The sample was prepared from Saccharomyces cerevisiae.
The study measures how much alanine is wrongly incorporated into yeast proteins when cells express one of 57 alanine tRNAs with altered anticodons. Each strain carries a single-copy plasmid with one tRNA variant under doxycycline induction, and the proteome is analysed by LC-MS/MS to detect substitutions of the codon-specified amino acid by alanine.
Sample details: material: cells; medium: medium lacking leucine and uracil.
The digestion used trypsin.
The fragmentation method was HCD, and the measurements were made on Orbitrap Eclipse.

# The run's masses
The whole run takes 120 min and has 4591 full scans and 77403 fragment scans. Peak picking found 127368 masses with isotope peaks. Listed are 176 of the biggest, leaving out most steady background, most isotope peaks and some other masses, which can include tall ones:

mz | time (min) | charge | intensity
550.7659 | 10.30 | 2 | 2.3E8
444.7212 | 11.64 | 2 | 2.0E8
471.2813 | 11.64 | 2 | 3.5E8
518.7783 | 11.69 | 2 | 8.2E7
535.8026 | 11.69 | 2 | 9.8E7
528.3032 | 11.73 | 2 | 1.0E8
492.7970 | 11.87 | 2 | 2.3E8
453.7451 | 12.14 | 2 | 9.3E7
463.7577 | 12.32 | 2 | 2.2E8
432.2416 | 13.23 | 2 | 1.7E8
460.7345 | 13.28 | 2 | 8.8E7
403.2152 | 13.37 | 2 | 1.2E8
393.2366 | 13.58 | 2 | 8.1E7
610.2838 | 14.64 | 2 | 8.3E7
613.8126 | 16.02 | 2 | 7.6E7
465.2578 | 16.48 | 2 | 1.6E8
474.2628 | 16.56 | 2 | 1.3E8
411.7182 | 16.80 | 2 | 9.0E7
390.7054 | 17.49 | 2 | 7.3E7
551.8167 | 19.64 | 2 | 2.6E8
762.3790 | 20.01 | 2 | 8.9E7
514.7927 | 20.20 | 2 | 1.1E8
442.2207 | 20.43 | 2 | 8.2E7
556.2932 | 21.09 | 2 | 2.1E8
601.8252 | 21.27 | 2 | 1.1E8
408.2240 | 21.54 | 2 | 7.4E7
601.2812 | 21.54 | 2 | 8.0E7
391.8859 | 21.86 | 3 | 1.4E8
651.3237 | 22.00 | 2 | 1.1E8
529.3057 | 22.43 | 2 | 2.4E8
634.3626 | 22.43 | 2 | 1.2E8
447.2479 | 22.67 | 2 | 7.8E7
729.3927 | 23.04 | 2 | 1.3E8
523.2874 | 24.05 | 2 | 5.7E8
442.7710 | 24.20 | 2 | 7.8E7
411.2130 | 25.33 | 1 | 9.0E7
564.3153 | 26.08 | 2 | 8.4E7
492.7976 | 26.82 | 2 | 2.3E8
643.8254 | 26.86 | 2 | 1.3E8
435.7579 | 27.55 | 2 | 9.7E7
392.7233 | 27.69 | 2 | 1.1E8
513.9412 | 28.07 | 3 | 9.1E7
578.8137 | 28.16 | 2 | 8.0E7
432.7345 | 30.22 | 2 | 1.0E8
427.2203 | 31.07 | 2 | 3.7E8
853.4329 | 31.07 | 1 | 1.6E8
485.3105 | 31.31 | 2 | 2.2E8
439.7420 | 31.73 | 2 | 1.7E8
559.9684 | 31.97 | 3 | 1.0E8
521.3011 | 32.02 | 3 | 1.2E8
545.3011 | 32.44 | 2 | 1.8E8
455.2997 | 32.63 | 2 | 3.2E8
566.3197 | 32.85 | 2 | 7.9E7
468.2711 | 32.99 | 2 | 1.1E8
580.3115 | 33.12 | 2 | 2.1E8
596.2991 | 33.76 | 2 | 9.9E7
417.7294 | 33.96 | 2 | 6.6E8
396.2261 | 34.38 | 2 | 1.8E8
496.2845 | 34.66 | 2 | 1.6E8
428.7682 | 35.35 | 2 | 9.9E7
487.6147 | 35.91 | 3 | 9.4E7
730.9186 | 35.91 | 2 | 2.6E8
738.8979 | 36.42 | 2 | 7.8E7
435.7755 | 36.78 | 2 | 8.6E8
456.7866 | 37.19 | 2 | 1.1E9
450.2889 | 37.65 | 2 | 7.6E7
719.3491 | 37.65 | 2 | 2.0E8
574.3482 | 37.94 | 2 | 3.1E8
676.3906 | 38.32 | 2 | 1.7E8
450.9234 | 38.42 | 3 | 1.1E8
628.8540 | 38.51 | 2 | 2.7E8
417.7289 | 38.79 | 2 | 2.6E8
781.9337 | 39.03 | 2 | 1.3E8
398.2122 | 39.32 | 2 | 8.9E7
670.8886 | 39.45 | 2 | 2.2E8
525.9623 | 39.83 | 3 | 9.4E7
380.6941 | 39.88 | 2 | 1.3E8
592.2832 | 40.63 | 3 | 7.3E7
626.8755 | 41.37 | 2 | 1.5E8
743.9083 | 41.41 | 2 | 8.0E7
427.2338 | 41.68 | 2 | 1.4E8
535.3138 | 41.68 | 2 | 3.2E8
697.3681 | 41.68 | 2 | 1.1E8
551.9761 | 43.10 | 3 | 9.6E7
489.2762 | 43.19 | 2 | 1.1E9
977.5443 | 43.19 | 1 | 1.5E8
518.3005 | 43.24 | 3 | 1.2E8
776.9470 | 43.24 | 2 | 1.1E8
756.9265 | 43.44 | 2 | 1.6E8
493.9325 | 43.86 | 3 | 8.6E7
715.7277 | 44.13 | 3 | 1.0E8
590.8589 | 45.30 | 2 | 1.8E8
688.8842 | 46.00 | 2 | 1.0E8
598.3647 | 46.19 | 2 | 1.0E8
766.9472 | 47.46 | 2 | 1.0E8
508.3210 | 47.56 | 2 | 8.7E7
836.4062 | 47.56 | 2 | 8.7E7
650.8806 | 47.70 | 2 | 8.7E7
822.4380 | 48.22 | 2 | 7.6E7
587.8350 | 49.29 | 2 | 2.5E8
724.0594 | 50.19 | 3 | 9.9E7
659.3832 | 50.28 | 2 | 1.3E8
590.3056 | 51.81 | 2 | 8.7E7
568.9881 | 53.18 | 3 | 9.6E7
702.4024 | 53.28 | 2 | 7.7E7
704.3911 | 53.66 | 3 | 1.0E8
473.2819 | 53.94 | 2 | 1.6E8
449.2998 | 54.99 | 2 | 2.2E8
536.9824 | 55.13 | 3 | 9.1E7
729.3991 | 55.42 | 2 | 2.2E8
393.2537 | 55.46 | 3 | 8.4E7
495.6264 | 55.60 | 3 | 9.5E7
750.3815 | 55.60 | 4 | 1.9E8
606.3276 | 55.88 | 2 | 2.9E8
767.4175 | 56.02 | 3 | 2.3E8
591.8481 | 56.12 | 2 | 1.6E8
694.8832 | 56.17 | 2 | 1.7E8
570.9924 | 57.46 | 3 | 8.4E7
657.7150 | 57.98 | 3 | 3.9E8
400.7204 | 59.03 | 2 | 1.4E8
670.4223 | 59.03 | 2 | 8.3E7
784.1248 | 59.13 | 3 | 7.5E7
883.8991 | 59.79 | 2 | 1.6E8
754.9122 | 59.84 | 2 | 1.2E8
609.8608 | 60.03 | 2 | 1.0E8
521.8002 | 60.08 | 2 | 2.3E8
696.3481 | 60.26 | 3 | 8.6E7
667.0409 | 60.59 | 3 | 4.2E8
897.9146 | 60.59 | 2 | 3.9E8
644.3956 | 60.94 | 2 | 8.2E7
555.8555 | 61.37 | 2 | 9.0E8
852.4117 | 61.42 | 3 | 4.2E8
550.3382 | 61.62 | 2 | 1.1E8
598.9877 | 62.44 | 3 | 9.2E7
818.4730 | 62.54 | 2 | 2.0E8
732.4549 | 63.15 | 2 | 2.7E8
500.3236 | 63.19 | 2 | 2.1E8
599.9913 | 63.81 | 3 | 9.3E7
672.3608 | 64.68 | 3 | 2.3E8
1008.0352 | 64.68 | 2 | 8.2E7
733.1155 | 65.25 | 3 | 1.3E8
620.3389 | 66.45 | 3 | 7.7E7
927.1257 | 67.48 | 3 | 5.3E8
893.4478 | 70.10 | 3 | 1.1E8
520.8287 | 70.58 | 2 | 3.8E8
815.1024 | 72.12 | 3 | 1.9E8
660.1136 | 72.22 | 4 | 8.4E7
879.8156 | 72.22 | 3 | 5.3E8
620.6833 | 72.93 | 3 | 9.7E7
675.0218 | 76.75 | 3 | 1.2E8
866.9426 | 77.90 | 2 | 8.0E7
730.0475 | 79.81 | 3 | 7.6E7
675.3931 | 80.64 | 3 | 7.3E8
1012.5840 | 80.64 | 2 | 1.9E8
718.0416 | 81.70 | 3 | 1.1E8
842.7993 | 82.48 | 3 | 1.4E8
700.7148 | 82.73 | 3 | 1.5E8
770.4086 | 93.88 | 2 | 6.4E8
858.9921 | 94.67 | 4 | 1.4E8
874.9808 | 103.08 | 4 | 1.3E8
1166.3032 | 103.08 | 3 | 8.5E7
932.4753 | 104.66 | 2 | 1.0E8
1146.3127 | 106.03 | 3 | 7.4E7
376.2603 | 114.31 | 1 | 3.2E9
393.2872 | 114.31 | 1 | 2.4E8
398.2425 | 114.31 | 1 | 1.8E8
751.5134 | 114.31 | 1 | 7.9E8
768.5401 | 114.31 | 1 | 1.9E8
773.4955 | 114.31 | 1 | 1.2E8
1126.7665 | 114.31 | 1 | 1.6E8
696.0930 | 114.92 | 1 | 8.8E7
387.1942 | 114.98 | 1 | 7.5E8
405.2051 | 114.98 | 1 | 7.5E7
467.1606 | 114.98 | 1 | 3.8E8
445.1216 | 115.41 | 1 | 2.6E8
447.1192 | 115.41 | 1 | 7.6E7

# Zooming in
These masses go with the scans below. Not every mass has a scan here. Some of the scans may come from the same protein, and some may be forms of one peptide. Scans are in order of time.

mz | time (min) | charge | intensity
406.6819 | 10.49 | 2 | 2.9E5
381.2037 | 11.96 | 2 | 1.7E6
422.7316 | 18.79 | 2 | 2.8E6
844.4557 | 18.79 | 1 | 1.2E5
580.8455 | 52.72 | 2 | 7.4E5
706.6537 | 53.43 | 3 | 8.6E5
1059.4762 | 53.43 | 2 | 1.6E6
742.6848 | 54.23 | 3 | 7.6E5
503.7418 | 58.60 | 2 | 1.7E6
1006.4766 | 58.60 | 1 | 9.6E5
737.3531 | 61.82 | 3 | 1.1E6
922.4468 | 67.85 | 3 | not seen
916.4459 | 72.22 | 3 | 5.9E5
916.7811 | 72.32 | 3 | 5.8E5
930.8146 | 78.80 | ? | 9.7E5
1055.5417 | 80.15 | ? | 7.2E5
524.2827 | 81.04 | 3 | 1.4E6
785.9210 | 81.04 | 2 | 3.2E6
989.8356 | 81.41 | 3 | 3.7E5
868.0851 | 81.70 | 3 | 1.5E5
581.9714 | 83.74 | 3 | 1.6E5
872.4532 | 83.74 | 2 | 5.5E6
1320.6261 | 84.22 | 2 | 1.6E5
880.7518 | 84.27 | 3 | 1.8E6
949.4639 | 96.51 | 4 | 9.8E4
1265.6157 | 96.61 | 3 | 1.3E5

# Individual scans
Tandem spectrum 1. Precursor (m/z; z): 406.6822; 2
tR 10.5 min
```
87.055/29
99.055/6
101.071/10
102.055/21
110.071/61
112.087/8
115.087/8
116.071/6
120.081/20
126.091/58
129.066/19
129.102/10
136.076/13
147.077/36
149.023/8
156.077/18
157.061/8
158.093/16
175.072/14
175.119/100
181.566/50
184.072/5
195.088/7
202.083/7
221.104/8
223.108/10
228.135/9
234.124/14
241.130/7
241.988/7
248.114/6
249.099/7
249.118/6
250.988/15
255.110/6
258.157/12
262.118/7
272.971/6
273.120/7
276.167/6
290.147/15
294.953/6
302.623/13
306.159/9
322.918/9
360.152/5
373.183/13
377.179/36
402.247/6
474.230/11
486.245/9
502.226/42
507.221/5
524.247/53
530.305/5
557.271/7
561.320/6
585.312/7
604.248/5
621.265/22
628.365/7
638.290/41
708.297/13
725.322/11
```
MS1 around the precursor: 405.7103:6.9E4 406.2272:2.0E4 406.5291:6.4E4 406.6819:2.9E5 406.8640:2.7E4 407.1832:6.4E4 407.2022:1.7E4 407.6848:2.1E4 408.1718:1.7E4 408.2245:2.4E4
Matched peaks:
mz,ion
175.119,y1
290.147,y2
377.179,y3
524.247,y4
638.290,y5
725.322,y6
175.072,b2
158.093,y1-NH3
273.120,y2-NH3
360.152,y3-NH3
507.221,y4-NH3
621.265,y5-NH3
708.297,y6-NH3
157.061,b2-H2O
147.077,a2
87.055,immonium N
112.087,immonium R-NH3
120.081,immonium F
Candidates, best first:
1. SSNFSDR - 99%
From: Transaminated amino acid decarboxylase (ARO10, Q06408)

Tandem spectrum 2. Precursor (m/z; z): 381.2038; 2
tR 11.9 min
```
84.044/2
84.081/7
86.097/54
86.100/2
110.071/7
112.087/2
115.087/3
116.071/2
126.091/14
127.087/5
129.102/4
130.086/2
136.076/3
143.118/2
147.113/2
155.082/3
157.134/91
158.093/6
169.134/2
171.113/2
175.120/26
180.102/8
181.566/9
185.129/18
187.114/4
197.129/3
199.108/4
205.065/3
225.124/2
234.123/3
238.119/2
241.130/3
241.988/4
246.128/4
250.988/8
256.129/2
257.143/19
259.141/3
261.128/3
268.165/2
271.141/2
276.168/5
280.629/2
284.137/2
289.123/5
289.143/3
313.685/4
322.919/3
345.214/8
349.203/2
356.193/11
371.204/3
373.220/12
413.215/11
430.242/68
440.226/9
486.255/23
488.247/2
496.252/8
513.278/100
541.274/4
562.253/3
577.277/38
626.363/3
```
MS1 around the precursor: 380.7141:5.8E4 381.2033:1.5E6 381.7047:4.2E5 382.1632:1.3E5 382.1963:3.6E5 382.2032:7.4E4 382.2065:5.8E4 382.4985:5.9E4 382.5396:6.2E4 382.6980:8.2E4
Matched peaks:
mz,ion
175.120,y1
276.168,y2
373.220,y3
430.242,y4
577.277,y5
289.143,y5++
185.129,b2
158.093,y1-NH3
259.141,y2-NH3
356.193,y3-NH3
413.215,y4-NH3
513.278,y5-CH4SO
257.143,y5-CH4SO++
280.629,y5-NH3++
626.363,y6-CH4SO
268.165,b3-CH4SO
157.134,a2
349.203,parent-CH4SO++
127.087,GP-CO internal
155.082,GP internal
171.113,PT-CO internal
199.108,PT internal
205.065,M[+15.9949]G internal
238.119,GPT-H2O internal
256.129,GPT internal
261.128,IM[+15.9949] internal
86.097,immonium L/I
112.087,immonium R-NH3
Candidates, best first:
1. AIM[+15.9949]GPTR - 90%
From: Transaminated amino acid decarboxylase (ARO10, Q06408)

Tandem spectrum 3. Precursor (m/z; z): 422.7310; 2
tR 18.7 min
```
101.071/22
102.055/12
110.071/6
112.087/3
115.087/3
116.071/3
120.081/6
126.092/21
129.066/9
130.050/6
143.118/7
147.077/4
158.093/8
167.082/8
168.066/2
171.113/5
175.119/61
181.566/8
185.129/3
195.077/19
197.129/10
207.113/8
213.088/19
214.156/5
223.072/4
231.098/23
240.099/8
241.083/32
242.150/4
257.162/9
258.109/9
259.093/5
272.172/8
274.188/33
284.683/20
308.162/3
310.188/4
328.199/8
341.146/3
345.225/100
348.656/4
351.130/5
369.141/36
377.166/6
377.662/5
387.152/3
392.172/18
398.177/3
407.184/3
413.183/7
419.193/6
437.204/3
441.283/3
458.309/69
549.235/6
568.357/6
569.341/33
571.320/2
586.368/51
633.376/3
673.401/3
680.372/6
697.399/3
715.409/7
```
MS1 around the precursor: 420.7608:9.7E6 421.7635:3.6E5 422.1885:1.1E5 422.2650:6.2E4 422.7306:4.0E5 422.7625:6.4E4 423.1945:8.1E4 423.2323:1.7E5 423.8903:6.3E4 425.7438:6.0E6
Matched peaks:
mz,ion
175.119,y1
274.188,y2
345.225,y3
458.309,y4
586.368,y5
715.409,y6
259.093,b2
387.152,b3
158.093,y1-NH3
257.162,y2-NH3
328.199,y3-NH3
441.283,y4-NH3
569.341,y5-NH3
697.399,y6-H2O
241.083,b2-H2O
369.141,b3-H2O
102.055,a1
231.098,a2
143.118,AV-CO internal
171.113,AV internal
185.129,LA internal
214.156,QL-CO internal
240.099,EQ-H2O internal
242.150,QL internal
258.109,EQ internal
101.071,immonium Q
112.087,immonium R-NH3
Candidates, best first:
1. EEQLAVR - 99%
From: C-22 sterol desaturase ERG5 (ERG5, P54781)

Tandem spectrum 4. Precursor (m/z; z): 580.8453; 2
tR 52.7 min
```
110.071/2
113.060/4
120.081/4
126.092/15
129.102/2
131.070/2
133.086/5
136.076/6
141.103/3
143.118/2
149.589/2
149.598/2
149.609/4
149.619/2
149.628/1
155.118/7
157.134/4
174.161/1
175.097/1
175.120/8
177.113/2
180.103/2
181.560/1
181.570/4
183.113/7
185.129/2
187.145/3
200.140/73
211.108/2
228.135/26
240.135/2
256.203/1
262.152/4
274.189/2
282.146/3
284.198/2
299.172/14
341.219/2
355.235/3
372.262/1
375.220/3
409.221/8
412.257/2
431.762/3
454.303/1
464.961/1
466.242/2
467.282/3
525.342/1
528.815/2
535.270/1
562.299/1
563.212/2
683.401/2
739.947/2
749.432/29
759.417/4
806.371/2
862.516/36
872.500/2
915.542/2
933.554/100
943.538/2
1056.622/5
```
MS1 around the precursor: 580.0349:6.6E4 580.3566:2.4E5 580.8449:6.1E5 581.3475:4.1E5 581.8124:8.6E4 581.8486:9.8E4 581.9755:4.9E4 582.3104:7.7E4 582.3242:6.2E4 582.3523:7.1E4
Matched peaks:
mz,ion
175.120,y1
262.152,y2
409.221,y3
749.432,y5
375.220,y5++
862.516,y6
431.762,y6++
933.554,y7
467.282,y7++
228.135,b2
299.172,b3
412.257,b4
562.299,y4-NH3
915.542,y7-H2O
211.108,b2-NH3
282.146,b3-NH3
200.140,a2
157.134,IA-CO internal
185.129,IA internal
256.203,LK[+42.0106]-CO internal
284.198,LK[+42.0106] internal
341.219,K[+42.0106]K[+42.0106] internal
355.235,ALK[+42.0106] internal
454.303,LK[+42.0106]K[+42.0106] internal
525.342,ALK[+42.0106]K[+42.0106] internal
120.081,immonium F
126.092,immonium K(ac)-NH3
143.118,immonium K(ac)
Candidates, best first:
1. NIALK[+42.0106]K[+42.0106]FSR - 90%
From: Polyamine transporter 4 (TPO4, Q12256)

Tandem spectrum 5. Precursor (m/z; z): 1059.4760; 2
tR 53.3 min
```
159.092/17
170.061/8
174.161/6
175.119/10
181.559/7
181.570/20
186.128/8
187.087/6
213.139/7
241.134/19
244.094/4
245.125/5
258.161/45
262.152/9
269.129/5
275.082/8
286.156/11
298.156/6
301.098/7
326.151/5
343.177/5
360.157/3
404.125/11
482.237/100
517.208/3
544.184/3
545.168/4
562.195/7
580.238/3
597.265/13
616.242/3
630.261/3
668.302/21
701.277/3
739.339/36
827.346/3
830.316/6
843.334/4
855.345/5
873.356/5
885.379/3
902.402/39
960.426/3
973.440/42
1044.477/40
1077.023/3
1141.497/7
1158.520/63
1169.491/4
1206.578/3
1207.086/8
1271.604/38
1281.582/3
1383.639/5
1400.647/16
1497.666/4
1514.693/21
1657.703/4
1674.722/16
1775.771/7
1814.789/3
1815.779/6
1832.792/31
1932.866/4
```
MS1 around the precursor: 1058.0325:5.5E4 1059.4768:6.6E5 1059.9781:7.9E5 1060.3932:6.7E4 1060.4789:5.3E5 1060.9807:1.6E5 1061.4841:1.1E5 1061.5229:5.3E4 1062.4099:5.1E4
Matched peaks:
mz,ion
175.119,y1
262.152,y2
482.237,y4
597.265,y5
668.302,y6
739.339,y7
902.402,y8
973.440,y9
1044.477,y10
1158.520,y11
1271.604,y12
1400.647,y13
1514.693,y14
1674.722,y15
1775.771,y16
1832.792,y17
286.156,b2
343.177,b3
960.426,b8
245.125,y2-NH3
580.238,y5-NH3
885.379,y8-NH3
1141.497,y11-NH3
1497.666,y14-NH3
1657.703,y15-NH3
1814.789,y17-H2O
1815.779,y17-NH3
701.277,b6-NH3
830.316,b7-NH3
258.161,a2
244.094,NE internal
275.082,C[+57.0215]N internal
404.125,C[+57.0215]NE internal
517.208,C[+57.0215]NEL internal
159.092,immonium W
Candidates, best first:
1. WVGTC[+57.0215]NELNAAYAADGYSR - 99%
From: Transaminated amino acid decarboxylase (ARO10, Q06408)

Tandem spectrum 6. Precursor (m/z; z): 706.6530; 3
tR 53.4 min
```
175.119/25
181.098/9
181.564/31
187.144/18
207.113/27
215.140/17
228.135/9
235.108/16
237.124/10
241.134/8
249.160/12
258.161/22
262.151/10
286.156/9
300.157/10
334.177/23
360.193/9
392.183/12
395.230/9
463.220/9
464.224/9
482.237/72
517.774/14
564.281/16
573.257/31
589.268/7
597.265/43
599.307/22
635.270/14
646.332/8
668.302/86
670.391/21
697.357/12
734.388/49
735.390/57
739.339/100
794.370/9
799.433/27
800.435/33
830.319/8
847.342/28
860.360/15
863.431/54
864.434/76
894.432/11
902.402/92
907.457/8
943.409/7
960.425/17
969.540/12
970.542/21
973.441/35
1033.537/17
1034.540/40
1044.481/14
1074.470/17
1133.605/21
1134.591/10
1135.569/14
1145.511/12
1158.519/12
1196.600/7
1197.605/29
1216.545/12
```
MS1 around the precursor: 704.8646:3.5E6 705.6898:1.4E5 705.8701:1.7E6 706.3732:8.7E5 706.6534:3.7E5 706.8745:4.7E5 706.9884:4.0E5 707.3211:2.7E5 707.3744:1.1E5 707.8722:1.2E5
The same neutral mass as scan 5, at another charge and at about the same time. Shared peaks include scan 5's y4, y5, y6, y7, y8, y9, y10 and y11.
Matched peaks:
mz,ion
175.119,y1
262.151,y2
482.237,y4
597.265,y5
668.302,y6
739.339,y7
902.402,y8
973.441,y9
1044.481,y10
1158.519,y11
286.156,b2
847.342,b7
960.425,b8
1074.470,b9
1145.511,b10
1216.545,b11
464.224,y4-H2O
830.319,b7-NH3
943.409,b8-NH3
258.161,a2
207.113,AY-CO internal
228.135,LN internal
235.108,AY internal
Candidates, best first:
1. WVGTC[+57.0215]NELNAAYAADGYSR - 99%
From: Transaminated amino acid decarboxylase (ARO10, Q06408)

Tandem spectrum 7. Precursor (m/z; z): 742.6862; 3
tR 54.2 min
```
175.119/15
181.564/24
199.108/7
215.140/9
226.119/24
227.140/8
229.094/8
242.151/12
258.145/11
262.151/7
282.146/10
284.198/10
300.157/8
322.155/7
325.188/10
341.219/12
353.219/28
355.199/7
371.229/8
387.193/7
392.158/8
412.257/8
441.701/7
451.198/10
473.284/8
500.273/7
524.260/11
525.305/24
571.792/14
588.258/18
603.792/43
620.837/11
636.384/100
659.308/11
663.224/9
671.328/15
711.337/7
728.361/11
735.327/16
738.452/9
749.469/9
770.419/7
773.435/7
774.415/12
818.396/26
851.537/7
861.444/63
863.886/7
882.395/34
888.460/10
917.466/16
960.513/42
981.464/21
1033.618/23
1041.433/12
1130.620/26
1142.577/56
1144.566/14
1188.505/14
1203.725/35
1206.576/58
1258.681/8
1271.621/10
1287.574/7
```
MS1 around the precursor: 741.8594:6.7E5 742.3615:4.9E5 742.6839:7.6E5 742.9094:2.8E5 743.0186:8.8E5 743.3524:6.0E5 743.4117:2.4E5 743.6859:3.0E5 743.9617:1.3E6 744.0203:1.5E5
Matched peaks:
mz,ion
175.119,y1
322.155,y2
451.198,y3
588.258,y4
735.327,y5
882.395,y6
441.701,y6++
981.464,y7
1206.576,y9
603.792,y9++
863.886,y13++
371.229,b3
500.273,b4
728.361,b6
524.260,y4-CH4SO
671.328,y5-CH4SO
818.396,y6-CH4SO
917.466,y7-CH4SO
1142.577,y9-CH4SO
571.792,y9-CH4SO++
1271.621,y10-CH4SO
659.308,y10-H2O++
353.219,b3-H2O
711.337,b6-NH3
325.188,PQV internal
392.158,NNY internal
Candidates, best first:
1. LSK[+42.0106]ENNYEPQVFFHEM[+15.9949]R - 90%
2. [+42.0106]-LSKENNYEPQVFFHEM[+15.9949]R - 5%
The doubt is over which residue is modified.
From: C-22 sterol desaturase ERG5 (ERG5, P54781)

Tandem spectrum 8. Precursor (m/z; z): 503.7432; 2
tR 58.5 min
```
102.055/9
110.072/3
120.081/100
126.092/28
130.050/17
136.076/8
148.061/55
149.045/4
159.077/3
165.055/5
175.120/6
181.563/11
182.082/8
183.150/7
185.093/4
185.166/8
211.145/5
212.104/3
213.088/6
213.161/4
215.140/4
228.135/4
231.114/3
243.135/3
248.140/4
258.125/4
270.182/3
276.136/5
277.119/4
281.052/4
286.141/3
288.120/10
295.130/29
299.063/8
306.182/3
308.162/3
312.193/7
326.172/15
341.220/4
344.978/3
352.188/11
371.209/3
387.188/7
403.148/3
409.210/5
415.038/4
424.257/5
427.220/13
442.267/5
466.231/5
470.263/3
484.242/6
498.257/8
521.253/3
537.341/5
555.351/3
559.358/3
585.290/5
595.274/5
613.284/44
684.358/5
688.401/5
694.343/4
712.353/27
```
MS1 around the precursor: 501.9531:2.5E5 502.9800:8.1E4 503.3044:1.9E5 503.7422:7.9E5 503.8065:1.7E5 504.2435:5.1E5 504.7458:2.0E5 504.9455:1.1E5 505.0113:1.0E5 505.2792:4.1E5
Matched peaks:
mz,ion
148.061,y1
295.130,y2
213.088,b2
326.172,b3
427.220,b4
484.242,b5
613.284,b6
712.353,b7
130.050,y1-H2O
277.119,y2-H2O
308.162,b3-H2O
409.210,b4-H2O
466.231,b5-H2O
595.274,b6-H2O
694.343,b7-H2O
185.093,a2
585.290,a6
684.358,a7
159.077,TG internal
183.150,PI-CO internal
211.145,PI internal
215.140,IT internal
286.141,GEV internal
288.120,TGE internal
312.193,PIT internal
387.188,TGEV internal
498.257,PITGE internal
102.055,immonium E
120.081,immonium F
Candidates, best first:
1. DPITGEVFE - 99%
From: C-22 sterol desaturase ERG5 (ERG5, P54781)

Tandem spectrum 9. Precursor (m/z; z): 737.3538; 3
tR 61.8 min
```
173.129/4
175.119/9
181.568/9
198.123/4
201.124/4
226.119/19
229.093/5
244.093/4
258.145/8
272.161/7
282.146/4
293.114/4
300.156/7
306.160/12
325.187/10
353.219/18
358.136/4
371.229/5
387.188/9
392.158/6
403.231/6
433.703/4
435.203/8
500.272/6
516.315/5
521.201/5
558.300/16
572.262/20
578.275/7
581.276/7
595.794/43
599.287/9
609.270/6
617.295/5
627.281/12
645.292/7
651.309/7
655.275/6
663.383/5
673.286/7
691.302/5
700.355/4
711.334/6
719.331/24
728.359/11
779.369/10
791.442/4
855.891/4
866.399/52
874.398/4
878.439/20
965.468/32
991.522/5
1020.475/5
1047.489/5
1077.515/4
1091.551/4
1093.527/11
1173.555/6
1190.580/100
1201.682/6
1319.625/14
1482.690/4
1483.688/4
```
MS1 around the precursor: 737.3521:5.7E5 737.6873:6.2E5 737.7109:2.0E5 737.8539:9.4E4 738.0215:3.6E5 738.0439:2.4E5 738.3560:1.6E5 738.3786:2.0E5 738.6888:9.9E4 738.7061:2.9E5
Against scan 7, this peptide measures about 16.00 Da lighter. Recurring here: that scan's b3, b4, b6 and y1. Shifted by that mass: scan 7's y2 to 306.160, y3 to 435.203, y4 to 572.262, y5 to 719.331, y6 to 866.399.
Matched peaks:
mz,ion
175.119,y1
306.160,y2
435.203,y3
572.262,y4
719.331,y5
866.399,y6
433.703,y6++
965.468,y7
1093.527,y8
1190.580,y9
595.794,y9++
1319.625,y10
1482.690,y11
855.891,y13++
201.124,b2
371.229,b3
500.272,b4
728.359,b6
1020.475,b8
1173.555,y9-NH3
651.309,y10-H2O++
353.219,b3-H2O
711.334,b6-NH3
874.398,b7-NH3
173.129,a2
198.123,PQ-CO internal
226.119,PQ internal
229.093,NN internal
244.093,EN internal
258.145,SK[+42.0106] internal
293.114,YE internal
325.187,PQV internal
358.136,ENN internal
387.188,SK[+42.0106]E internal
392.158,NNY internal
521.201,ENNY internal
1483.688,y11 isotope
Candidates, best first:
1. LSK[+42.0106]ENNYEPQVFFHEMR - 98%
From: C-22 sterol desaturase ERG5 (ERG5, P54781)
Further peaks fit a co-eluting peptide: LGEHNIDVLEGNEQFINAAK, 3+, precursor 737.71. Ions: b3 300.156, y4 403.231, y5 516.315, y6 663.383, b7 779.369, y7 791.442, b8 878.439, b9 991.522, y10 1091.551

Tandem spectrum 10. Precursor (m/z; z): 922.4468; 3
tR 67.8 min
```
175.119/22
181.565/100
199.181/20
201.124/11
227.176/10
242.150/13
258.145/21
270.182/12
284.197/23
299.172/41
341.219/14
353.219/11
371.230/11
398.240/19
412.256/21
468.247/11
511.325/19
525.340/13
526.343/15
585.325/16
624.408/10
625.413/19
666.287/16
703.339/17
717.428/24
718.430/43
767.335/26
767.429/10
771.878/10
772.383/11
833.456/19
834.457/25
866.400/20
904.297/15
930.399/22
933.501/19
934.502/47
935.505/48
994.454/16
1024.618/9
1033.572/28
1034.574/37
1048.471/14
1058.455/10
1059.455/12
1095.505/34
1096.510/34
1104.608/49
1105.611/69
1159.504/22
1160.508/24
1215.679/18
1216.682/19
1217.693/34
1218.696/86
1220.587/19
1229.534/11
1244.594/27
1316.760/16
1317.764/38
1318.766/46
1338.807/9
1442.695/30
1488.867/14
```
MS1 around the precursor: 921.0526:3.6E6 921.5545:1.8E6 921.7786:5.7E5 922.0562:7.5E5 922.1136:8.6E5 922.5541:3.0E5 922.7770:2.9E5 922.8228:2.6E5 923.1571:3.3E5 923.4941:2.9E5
Matched peaks:
mz,ion
175.119,y1
666.287,y5
767.335,y6
930.399,y7
1058.455,y8
1159.504,y9
585.325,b5
703.339,y6-CH4SO
866.400,y7-CH4SO
994.454,y8-CH4SO
1095.505,y9-CH4SO
767.429,b7-H2O
201.124,a2
1059.455,y8 isotope
1096.510,y9-CH4SO isotope
1160.508,y9 isotope
Candidates, best first:
1. IDVSK[+42.0106]LSLQYDSNVTQYTNETM[+15.9949]R selected as M+2 - 80%
2. IDVSK[+42.0106]LSLQYDSN[+0.9840]VTQYTNETM[+15.9949]R selected as M+1 - 5%
3. something unlisted - 15%
The 1 Da shift has two readings: isotope or deamidation.
From: Transaminated amino acid decarboxylase (ARO10, Q06408)

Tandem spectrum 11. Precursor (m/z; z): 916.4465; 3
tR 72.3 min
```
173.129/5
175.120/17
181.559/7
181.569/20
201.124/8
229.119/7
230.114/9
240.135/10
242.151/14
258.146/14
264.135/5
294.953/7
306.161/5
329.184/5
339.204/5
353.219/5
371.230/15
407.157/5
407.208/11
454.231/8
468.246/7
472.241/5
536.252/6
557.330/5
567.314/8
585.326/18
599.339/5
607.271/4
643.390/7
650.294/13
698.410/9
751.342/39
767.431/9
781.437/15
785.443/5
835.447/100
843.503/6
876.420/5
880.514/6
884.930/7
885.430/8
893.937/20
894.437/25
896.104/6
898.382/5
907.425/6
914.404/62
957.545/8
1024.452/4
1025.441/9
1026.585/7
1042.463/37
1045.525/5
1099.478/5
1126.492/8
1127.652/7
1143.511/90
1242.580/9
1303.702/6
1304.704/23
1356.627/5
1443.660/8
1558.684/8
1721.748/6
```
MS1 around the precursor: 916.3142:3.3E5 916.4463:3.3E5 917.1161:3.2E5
Matched peaks:
mz,ion
175.120,y1
306.161,y2
407.208,y3
536.252,y4
650.294,y5
751.342,y6
914.404,y7
1042.463,y8
1143.511,y9
1242.580,y10
1356.627,y11
1443.660,y12
1558.684,y13
1721.748,y14
229.119,b2
585.326,b5
698.410,b6
785.443,b7
1026.585,b9
1024.452,y8-H2O
1025.441,y8-NH3
1126.492,y9-NH3
567.314,b5-H2O
767.431,b7-H2O
880.514,b8-H2O
201.124,a2
557.330,a5
230.114,TQ internal
240.135,SK[+42.0106]-H2O internal
242.151,LQ internal
258.146,SK[+42.0106] internal
329.184,SLQ internal
353.219,SK[+42.0106]L-H2O internal
371.230,SK[+42.0106]L internal
407.157,QYD internal
472.241,DVSK[+42.0106] internal
Candidates, best first:
1. IDVSK[+42.0106]LSLQYDSNVTQYTNETMR - 99%
From: Transaminated amino acid decarboxylase (ARO10, Q06408)

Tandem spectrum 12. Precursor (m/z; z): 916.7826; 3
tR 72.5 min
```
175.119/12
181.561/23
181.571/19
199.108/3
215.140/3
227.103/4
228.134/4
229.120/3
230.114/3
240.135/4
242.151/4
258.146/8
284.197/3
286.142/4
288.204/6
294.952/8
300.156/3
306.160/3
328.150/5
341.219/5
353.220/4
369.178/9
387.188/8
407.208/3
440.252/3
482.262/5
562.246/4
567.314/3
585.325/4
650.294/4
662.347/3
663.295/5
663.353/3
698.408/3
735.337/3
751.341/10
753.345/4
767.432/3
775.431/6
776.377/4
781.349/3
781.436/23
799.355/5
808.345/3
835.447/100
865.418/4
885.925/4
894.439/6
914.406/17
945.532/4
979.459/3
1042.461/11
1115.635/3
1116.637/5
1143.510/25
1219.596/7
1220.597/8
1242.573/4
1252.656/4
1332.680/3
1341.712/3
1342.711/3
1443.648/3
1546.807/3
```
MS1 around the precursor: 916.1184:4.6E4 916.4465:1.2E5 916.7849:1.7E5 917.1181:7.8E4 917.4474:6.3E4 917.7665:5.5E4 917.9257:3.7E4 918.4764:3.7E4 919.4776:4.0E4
Matched peaks:
mz,ion
175.119,y1
306.160,y2
407.208,y3
650.294,y5
751.341,y6
914.406,y7
1042.461,y8
1143.510,y9
1242.573,y10
1443.648,y12
229.120,b2
585.325,b5
698.408,b6
567.314,b5-H2O
767.432,b7-H2O
Candidates, best first:
1. IDVSK[+42.0106]LSLQYDSNVTQYTNETMR selected as M+1 - 99%
From: Transaminated amino acid decarboxylase (ARO10, Q06408)

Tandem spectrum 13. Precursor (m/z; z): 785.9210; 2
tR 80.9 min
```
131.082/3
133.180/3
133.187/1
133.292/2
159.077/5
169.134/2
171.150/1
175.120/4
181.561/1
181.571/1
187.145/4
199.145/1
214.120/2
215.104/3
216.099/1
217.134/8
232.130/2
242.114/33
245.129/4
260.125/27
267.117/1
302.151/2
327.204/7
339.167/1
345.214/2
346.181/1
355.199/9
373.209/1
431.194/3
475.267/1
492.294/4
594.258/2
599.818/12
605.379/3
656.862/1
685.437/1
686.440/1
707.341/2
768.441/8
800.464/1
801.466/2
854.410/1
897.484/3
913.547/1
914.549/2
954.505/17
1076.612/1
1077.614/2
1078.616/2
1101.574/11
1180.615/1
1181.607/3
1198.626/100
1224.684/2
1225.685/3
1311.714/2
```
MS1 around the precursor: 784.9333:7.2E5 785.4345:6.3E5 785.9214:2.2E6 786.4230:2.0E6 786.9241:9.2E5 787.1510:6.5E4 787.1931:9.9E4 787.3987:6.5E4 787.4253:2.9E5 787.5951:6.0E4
Matched peaks:
mz,ion
175.120,y1
492.294,y3
605.379,y4
768.441,y5
897.484,y6
954.505,y7
1101.574,y8
1198.626,y9
599.818,y9++
1311.714,y10
159.077,b2
260.125,b3
373.209,b4
475.267,y3-NH3
1180.615,y9-H2O
1181.607,y9-NH3
242.114,b3-H2O
355.199,b4-H2O
131.082,a2
232.130,a3
345.214,a4
217.134,PF-CO internal
245.129,PF internal
302.151,PFG internal
431.194,PFGE internal
594.258,PFGEY internal
707.341,PFGEYI internal
Candidates, best first:
1. SATIPFGEYIFK[+42.0106]R - 99%
From: Transaminated amino acid decarboxylase (ARO10, Q06408)

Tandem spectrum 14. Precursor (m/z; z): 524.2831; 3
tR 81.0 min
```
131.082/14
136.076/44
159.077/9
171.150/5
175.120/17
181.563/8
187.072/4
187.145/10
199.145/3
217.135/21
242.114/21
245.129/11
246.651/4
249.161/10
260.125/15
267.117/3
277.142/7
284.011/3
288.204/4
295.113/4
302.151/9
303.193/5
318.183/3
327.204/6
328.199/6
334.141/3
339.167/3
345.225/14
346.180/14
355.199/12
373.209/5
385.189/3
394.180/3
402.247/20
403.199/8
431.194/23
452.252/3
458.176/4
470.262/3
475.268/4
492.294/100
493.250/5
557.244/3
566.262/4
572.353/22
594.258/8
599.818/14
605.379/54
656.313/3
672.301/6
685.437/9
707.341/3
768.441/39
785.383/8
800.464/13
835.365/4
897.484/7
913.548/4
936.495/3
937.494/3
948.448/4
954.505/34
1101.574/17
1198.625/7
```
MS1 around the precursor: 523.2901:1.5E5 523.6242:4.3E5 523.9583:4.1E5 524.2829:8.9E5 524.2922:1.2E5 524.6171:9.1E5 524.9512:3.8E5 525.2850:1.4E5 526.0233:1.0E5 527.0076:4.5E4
Same neutral mass as scan 13, in a different charge state and at about the same time. Recurring here: that scan's y3, y4, y5, y6, y7, y8, y9 and y9++.
Matched peaks:
mz,ion
175.120,y1
345.225,y2
492.294,y3
246.651,y3++
605.379,y4
303.193,y4++
768.441,y5
897.484,y6
954.505,y7
1101.574,y8
1198.625,y9
599.818,y9++
159.077,b2
260.125,b3
373.209,b4
470.262,b5
328.199,y2-NH3
475.268,y3-NH3
936.495,y7-H2O
242.114,b3-H2O
355.199,b4-H2O
452.252,b5-H2O
785.383,b8-H2O
948.448,b9-H2O
131.082,a2
187.072,GE internal
217.135,PF-CO internal
245.129,PF internal
302.151,PFG internal
318.183,FK[+42.0106] internal
334.141,FGE internal
431.194,PFGE internal
594.258,PFGEY internal
707.341,PFGEYI internal
136.076,immonium Y
937.494,y7-H2O isotope
Candidates, best first:
1. SATIPFGEYIFK[+42.0106]R - 99%
From: Transaminated amino acid decarboxylase (ARO10, Q06408)

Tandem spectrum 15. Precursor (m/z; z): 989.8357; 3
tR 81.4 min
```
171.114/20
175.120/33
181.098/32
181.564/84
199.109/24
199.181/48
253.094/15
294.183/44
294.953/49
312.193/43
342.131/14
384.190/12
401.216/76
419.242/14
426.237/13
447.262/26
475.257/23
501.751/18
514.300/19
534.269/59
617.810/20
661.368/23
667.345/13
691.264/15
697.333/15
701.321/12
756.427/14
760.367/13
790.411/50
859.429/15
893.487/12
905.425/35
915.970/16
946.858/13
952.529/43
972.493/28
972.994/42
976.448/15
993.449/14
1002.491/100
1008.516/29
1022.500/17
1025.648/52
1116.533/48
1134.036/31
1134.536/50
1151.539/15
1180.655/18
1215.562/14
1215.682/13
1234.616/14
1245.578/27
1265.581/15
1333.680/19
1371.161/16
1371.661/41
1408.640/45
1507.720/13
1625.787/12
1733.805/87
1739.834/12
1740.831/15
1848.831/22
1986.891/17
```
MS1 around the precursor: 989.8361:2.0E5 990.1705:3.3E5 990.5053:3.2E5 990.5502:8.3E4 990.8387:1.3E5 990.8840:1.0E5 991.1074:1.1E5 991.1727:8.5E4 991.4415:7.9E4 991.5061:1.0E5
Matched peaks:
mz,ion
175.120,y1
401.216,y3
514.300,y4
661.368,y5
790.411,y6
1002.491,y8
501.751,y8++
1116.533,y9
1245.578,y10
1408.640,y11
1507.720,y12
1733.805,y14
1848.831,y15
993.449,y16++
1134.036,y19++
1215.562,y20++
1371.161,y23++
384.190,y3-NH3
199.181,a2
171.114,PT-CO internal
181.098,PT-H2O internal
199.109,PT internal
253.094,HD internal
294.183,IPT-H2O internal
312.193,IPT internal
342.131,DPE internal
419.242,PALH internal
475.257,PTLY internal
534.269,PALHD internal
1134.536,y19++ isotope
1371.661,y23++ isotope
Candidates, best first:
1. LIPTLYPALHDPEVYENPDEFIPER - 99%
From: C-22 sterol desaturase ERG5 (ERG5, P54781)

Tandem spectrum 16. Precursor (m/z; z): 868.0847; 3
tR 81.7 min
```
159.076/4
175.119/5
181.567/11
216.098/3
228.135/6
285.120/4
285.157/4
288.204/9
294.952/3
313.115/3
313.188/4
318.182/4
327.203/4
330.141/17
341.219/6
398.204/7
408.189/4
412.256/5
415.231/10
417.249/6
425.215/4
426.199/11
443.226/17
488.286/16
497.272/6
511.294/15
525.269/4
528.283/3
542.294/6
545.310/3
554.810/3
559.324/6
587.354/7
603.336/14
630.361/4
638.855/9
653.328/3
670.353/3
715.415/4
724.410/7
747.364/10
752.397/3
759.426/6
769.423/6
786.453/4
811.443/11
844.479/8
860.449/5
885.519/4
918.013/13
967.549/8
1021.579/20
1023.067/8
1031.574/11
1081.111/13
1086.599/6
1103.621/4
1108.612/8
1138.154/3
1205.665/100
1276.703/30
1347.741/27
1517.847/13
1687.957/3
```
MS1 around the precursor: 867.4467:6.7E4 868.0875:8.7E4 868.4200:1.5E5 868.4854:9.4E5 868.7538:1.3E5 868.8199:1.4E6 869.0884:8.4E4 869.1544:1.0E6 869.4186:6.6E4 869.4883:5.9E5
Matched peaks:
mz,ion
175.119,y1
747.364,y6
860.449,y7
Candidates, best first:
1. EILC[+57.0215]ALSLNSFC[+57.0215]GNYITEDQVR - 60%
2. something unlisted - 40%
From: C-22 sterol desaturase ERG5 (ERG5, P54781), if the peptide is right

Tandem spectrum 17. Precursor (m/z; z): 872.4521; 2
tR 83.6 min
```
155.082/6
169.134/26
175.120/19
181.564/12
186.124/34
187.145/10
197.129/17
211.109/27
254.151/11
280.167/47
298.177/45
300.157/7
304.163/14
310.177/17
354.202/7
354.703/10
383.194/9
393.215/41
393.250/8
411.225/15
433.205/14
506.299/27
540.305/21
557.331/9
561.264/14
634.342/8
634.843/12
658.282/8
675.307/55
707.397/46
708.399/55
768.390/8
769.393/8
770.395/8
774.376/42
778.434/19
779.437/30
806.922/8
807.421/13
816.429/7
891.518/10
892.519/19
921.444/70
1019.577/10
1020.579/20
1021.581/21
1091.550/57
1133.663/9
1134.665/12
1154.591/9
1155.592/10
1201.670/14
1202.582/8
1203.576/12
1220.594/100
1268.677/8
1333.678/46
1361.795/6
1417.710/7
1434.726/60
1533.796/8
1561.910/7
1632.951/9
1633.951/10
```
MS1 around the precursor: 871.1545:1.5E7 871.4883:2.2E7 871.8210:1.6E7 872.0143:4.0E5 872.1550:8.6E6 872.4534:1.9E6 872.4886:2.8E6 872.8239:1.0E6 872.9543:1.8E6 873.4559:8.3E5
Matched peaks:
mz,ion
175.120,y1
304.163,y2
433.205,y3
561.264,y4
675.307,y5
774.376,y6
921.444,y7
1091.550,y8
1220.594,y9
1333.678,y10
1434.726,y11
1533.796,y12
211.109,b2
310.177,b3
411.225,b4
658.282,y5-NH3
1202.582,y9-H2O
1203.576,y9-NH3
1417.710,y11-NH3
806.922,y13-H2O++
807.421,y13-NH3++
393.215,b4-H2O
506.299,b5-H2O
169.134,PV-CO internal
197.129,PV internal
280.167,PVT-H2O internal
298.177,PVT internal
300.157,EK[+42.0106] internal
540.305,PVTIE internal
Candidates, best first:
1. [+42.0106]-APVTIEK[+42.0106]FVNQEER - 99%
From: Transaminated amino acid decarboxylase (ARO10, Q06408)

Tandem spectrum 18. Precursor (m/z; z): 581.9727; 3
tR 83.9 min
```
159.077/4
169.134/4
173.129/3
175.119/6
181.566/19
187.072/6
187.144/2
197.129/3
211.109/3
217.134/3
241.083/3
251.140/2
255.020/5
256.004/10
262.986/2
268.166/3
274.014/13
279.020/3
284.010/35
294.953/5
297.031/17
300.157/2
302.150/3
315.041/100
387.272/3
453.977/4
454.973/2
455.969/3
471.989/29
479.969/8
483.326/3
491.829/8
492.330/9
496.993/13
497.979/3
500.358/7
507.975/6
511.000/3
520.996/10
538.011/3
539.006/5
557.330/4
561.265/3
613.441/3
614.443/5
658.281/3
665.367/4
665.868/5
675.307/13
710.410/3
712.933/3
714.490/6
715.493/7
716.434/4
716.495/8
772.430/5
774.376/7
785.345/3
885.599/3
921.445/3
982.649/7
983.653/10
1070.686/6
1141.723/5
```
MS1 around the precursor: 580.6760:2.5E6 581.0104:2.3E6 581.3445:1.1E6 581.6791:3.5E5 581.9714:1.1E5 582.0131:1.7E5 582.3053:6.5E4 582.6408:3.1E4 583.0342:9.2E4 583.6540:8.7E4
Same neutral mass as scan 17, at another charge and at about the same time. The peaks in common include that scan's b2, y1, y4, y5, y6 and y7.
Matched peaks:
mz,ion
175.119,y1
561.265,y4
675.307,y5
774.376,y6
921.445,y7
211.109,b2
658.281,y5-NH3
Candidates, best first:
1. [+42.0106]-APVTIEK[+42.0106]FVNQEER - 90%
From: Transaminated amino acid decarboxylase (ARO10, Q06408)

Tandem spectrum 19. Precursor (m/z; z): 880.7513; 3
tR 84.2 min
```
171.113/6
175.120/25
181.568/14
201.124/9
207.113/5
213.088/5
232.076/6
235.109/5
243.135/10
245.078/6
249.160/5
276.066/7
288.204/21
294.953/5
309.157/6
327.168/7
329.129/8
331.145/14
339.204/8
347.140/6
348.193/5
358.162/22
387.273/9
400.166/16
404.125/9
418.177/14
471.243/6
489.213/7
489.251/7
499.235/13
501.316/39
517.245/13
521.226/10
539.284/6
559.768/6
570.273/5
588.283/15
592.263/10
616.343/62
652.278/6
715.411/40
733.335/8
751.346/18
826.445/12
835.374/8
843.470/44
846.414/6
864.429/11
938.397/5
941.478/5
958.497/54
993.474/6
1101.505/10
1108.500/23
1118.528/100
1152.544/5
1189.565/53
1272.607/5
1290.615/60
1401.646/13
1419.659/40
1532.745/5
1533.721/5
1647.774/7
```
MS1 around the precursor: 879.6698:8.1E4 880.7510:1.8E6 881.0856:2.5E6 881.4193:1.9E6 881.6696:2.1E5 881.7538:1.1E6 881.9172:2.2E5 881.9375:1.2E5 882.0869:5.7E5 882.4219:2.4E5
Matched peaks:
mz,ion
175.120,y1
288.204,y2
387.273,y3
501.316,y4
616.343,y5
715.411,y6
843.470,y7
958.497,y8
1118.528,y9
559.768,y9++
1189.565,y10
1290.615,y11
1419.659,y12
1532.745,y13
1647.774,y14
171.113,b2
331.145,b3
418.177,b4
517.245,b5
588.283,b6
751.346,b7
864.429,b8
993.474,b9
1108.500,b10
826.445,y7-NH3
941.478,y8-NH3
471.243,y8-NH3++
1101.505,y9-NH3
1272.607,y11-H2O
1401.646,y12-H2O
400.166,b4-H2O
499.235,b5-H2O
570.273,b6-H2O
733.335,b7-H2O
846.414,b8-H2O
489.251,a5
207.113,AY-CO internal
232.076,AC[+57.0215] internal
235.109,AY internal
243.135,LE internal
245.078,ED internal
276.066,C[+57.0215]D internal
329.129,C[+57.0215]SV-H2O internal
347.140,C[+57.0215]SV internal
348.193,AYL internal
358.162,LED internal
404.125,C[+57.0215]DQ internal
521.226,YLED internal
Candidates, best first:
1. VAC[+57.0215]SVAYLEDIETAC[+57.0215]DQVDNVIR - 99%
From: Transaminated amino acid decarboxylase (ARO10, Q06408)

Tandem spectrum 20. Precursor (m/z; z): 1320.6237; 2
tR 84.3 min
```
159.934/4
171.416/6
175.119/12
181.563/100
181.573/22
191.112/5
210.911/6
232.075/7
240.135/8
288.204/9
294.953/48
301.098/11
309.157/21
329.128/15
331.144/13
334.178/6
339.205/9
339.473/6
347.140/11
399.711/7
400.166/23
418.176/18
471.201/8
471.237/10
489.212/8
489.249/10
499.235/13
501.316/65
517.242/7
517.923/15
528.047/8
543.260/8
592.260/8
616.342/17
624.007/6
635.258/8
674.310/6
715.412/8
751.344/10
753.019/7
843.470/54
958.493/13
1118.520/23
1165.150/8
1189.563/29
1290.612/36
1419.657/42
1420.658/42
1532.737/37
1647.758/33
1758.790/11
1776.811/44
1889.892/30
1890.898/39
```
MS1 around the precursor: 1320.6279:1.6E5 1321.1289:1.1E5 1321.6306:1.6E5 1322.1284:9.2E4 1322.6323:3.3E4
The same neutral mass as scan 19, at another charge and at about the same time. Recurring here: scan 19's y7, y8, y9, y10, y11, y12, y13 and y14.
Matched peaks:
mz,ion
175.119,y1
288.204,y2
501.316,y4
616.342,y5
715.412,y6
843.470,y7
958.493,y8
1118.520,y9
1189.563,y10
1290.612,y11
1419.657,y12
1532.737,y13
1647.758,y14
1776.811,y15
1889.892,y16
331.144,b3
418.176,b4
517.242,b5
751.344,b7
1758.790,y15-H2O
400.166,b4-H2O
499.235,b5-H2O
489.249,a5
232.075,AC[+57.0215] internal
329.128,C[+57.0215]SV-H2O internal
334.178,VAY internal
347.140,C[+57.0215]SV internal
1420.658,y12 isotope
1890.898,y16 isotope
Candidates, best first:
1. VAC[+57.0215]SVAYLEDIETAC[+57.0215]DQVDNVIR - 99%
From: Transaminated amino acid decarboxylase (ARO10, Q06408)

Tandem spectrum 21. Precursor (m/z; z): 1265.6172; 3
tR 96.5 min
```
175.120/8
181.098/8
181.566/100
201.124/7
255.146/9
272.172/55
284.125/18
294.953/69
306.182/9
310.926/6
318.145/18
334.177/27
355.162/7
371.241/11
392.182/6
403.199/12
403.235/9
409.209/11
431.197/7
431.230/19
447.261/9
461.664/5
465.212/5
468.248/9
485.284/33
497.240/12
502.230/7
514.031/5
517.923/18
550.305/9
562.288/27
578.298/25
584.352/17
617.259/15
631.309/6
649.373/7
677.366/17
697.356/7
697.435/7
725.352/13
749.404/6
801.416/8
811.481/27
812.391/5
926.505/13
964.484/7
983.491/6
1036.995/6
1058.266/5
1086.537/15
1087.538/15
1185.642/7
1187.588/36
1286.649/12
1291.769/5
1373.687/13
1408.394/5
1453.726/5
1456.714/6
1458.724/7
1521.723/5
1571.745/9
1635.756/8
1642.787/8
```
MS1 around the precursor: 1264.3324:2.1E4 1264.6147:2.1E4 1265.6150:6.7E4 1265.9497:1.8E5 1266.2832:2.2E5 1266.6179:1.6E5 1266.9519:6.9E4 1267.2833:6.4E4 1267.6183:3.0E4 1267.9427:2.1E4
Matched peaks:
mz,ion
175.120,y1
272.172,y2
371.241,y3
485.284,y4
584.352,y5
697.435,y6
811.481,y7
926.505,y8
1086.537,y9
1187.588,y10
1286.649,y11
1373.687,y12
1635.756,y14
392.182,b3
562.288,b4
725.352,b5
812.391,b6
255.146,y2-NH3
1571.745,y14-CH4SO
1642.787,y15-CH4SO
964.484,b7-H2O
201.124,a2
697.356,a5
284.125,PAD internal
318.145,PGY internal
334.177,GYI internal
431.197,PADF internal
431.230,PGYI internal
447.261,IYK[+42.0106] internal
497.240,YK[+42.0106]Y internal
502.230,PADFA internal
578.298,PGYIF internal
617.259,PADFAD internal
677.366,PGYIFV internal
1087.538,y9 isotope
Candidates, best first:
1. DIYK[+42.0106]YSK[+42.0106]PGYIFVPADFADM[+15.9949]SVTC[+57.0215]DNLVNVPR - 90%
From: Transaminated amino acid decarboxylase (ARO10, Q06408)

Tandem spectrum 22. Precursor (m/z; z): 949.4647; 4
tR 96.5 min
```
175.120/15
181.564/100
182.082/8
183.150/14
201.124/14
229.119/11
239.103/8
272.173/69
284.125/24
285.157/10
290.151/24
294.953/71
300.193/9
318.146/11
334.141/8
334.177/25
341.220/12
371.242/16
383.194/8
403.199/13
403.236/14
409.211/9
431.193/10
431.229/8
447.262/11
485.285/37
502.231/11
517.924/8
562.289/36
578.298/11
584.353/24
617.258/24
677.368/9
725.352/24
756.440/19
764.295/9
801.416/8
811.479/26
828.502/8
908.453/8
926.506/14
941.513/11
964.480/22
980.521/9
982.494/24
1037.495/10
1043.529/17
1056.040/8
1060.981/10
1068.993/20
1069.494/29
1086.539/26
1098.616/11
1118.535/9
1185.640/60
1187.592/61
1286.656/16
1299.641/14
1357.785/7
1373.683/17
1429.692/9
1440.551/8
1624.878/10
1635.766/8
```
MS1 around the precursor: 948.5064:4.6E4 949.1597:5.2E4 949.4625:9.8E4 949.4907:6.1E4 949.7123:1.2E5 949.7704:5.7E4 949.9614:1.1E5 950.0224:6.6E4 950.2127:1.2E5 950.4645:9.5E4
The same neutral mass as scan 21, in a different charge state and at about the same time. Shared peaks include that scan's y5, y7, y8, y9, y10, y11, y12 and y14.
Matched peaks:
mz,ion
175.120,y1
272.173,y2
371.242,y3
485.285,y4
584.353,y5
811.479,y7
926.506,y8
1086.539,y9
1187.592,y10
1286.656,y11
1373.683,y12
1635.766,y14
1068.993,y19++
1118.535,y20++
229.119,b2
562.289,b4
725.352,b5
982.494,b7
1299.641,b10
964.480,b7-H2O
201.124,a2
284.125,PAD internal
318.146,PGY internal
334.141,ADF internal
334.177,YK[+42.0106] internal
383.194,VPAD internal
431.193,PADF internal
431.229,PGYI internal
447.262,IYK[+42.0106] internal
502.231,PADFA internal
578.298,PGYIF internal
617.258,PADFAD internal
677.368,PGYIFV internal
1069.494,y19++ isotope
Candidates, best first:
1. DIYK[+42.0106]YSK[+42.0106]PGYIFVPADFADM[+15.9949]SVTC[+57.0215]DNLVNVPR - 90%
From: Transaminated amino acid decarboxylase (ARO10, Q06408)

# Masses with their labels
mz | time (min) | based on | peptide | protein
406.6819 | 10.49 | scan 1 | SSNFSDR | ARO10
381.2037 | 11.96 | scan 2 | AIM[+15.9949]GPTR | ARO10
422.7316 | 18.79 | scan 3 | EEQLAVR | ERG5
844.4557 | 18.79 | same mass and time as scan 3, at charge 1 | EEQLAVR | ERG5
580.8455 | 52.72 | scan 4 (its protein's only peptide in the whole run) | NIALK[+42.0106]K[+42.0106]FSR | TPO4 (rests on one peptide)
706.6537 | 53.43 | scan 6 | WVGTC[+57.0215]NELNAAYAADGYSR | ARO10
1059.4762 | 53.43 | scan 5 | WVGTC[+57.0215]NELNAAYAADGYSR | ARO10
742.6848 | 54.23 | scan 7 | LSK[+42.0106]ENNYEPQVFFHEM[+15.9949]R (site uncertain) | ERG5
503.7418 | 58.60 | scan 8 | DPITGEVFE | ERG5
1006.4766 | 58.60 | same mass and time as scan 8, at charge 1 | DPITGEVFE | ERG5
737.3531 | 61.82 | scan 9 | LSK[+42.0106]ENNYEPQVFFHEMR | ERG5
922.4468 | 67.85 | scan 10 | IDVSK[+42.0106]LSLQYDSNVTQYTNETM[+15.9949]R selected as M+2 (uncertain) | ARO10
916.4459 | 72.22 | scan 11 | IDVSK[+42.0106]LSLQYDSNVTQYTNETMR | ARO10
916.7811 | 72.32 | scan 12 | IDVSK[+42.0106]LSLQYDSNVTQYTNETMR selected as M+1 | ARO10
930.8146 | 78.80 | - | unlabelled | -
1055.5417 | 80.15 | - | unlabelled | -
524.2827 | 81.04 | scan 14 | SATIPFGEYIFK[+42.0106]R | ARO10
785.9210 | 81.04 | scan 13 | SATIPFGEYIFK[+42.0106]R | ARO10
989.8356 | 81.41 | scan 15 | LIPTLYPALHDPEVYENPDEFIPER | ERG5
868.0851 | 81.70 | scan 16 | EILC[+57.0215]ALSLNSFC[+57.0215]GNYITEDQVR (uncertain) | ERG5, if the peptide is right
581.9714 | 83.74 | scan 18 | [+42.0106]-APVTIEK[+42.0106]FVNQEER | ARO10
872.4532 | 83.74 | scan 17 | [+42.0106]-APVTIEK[+42.0106]FVNQEER | ARO10
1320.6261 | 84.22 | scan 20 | VAC[+57.0215]SVAYLEDIETAC[+57.0215]DQVDNVIR | ARO10
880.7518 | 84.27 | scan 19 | VAC[+57.0215]SVAYLEDIETAC[+57.0215]DQVDNVIR | ARO10
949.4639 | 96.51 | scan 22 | DIYK[+42.0106]YSK[+42.0106]PGYIFVPADFADM[+15.9949]SVTC[+57.0215]DNLVNVPR | ARO10
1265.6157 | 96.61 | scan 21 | DIYK[+42.0106]YSK[+42.0106]PGYIFVPADFADM[+15.9949]SVTC[+57.0215]DNLVNVPR | ARO10

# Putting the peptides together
- Scans 1, 2, 5, 6, 10, 11, 12, 13, 14, 17, 18, 19, 20, 21 and 22: 8 peptides of Transaminated amino acid decarboxylase (ARO10, Q06408). These scans cover residues 2-15, 22-34, 70-88, 135-141, 171-225, 387-409 and 547-553 of its 635 residues.
- Scans 3, 7, 8, 9 and 15: 4 peptides of C-22 sterol desaturase ERG5 (ERG5, P54781). These scans cover residues 196-212, 364-370, 428-452 and 530-538 of its 538 residues. Scan 16 may belong here too.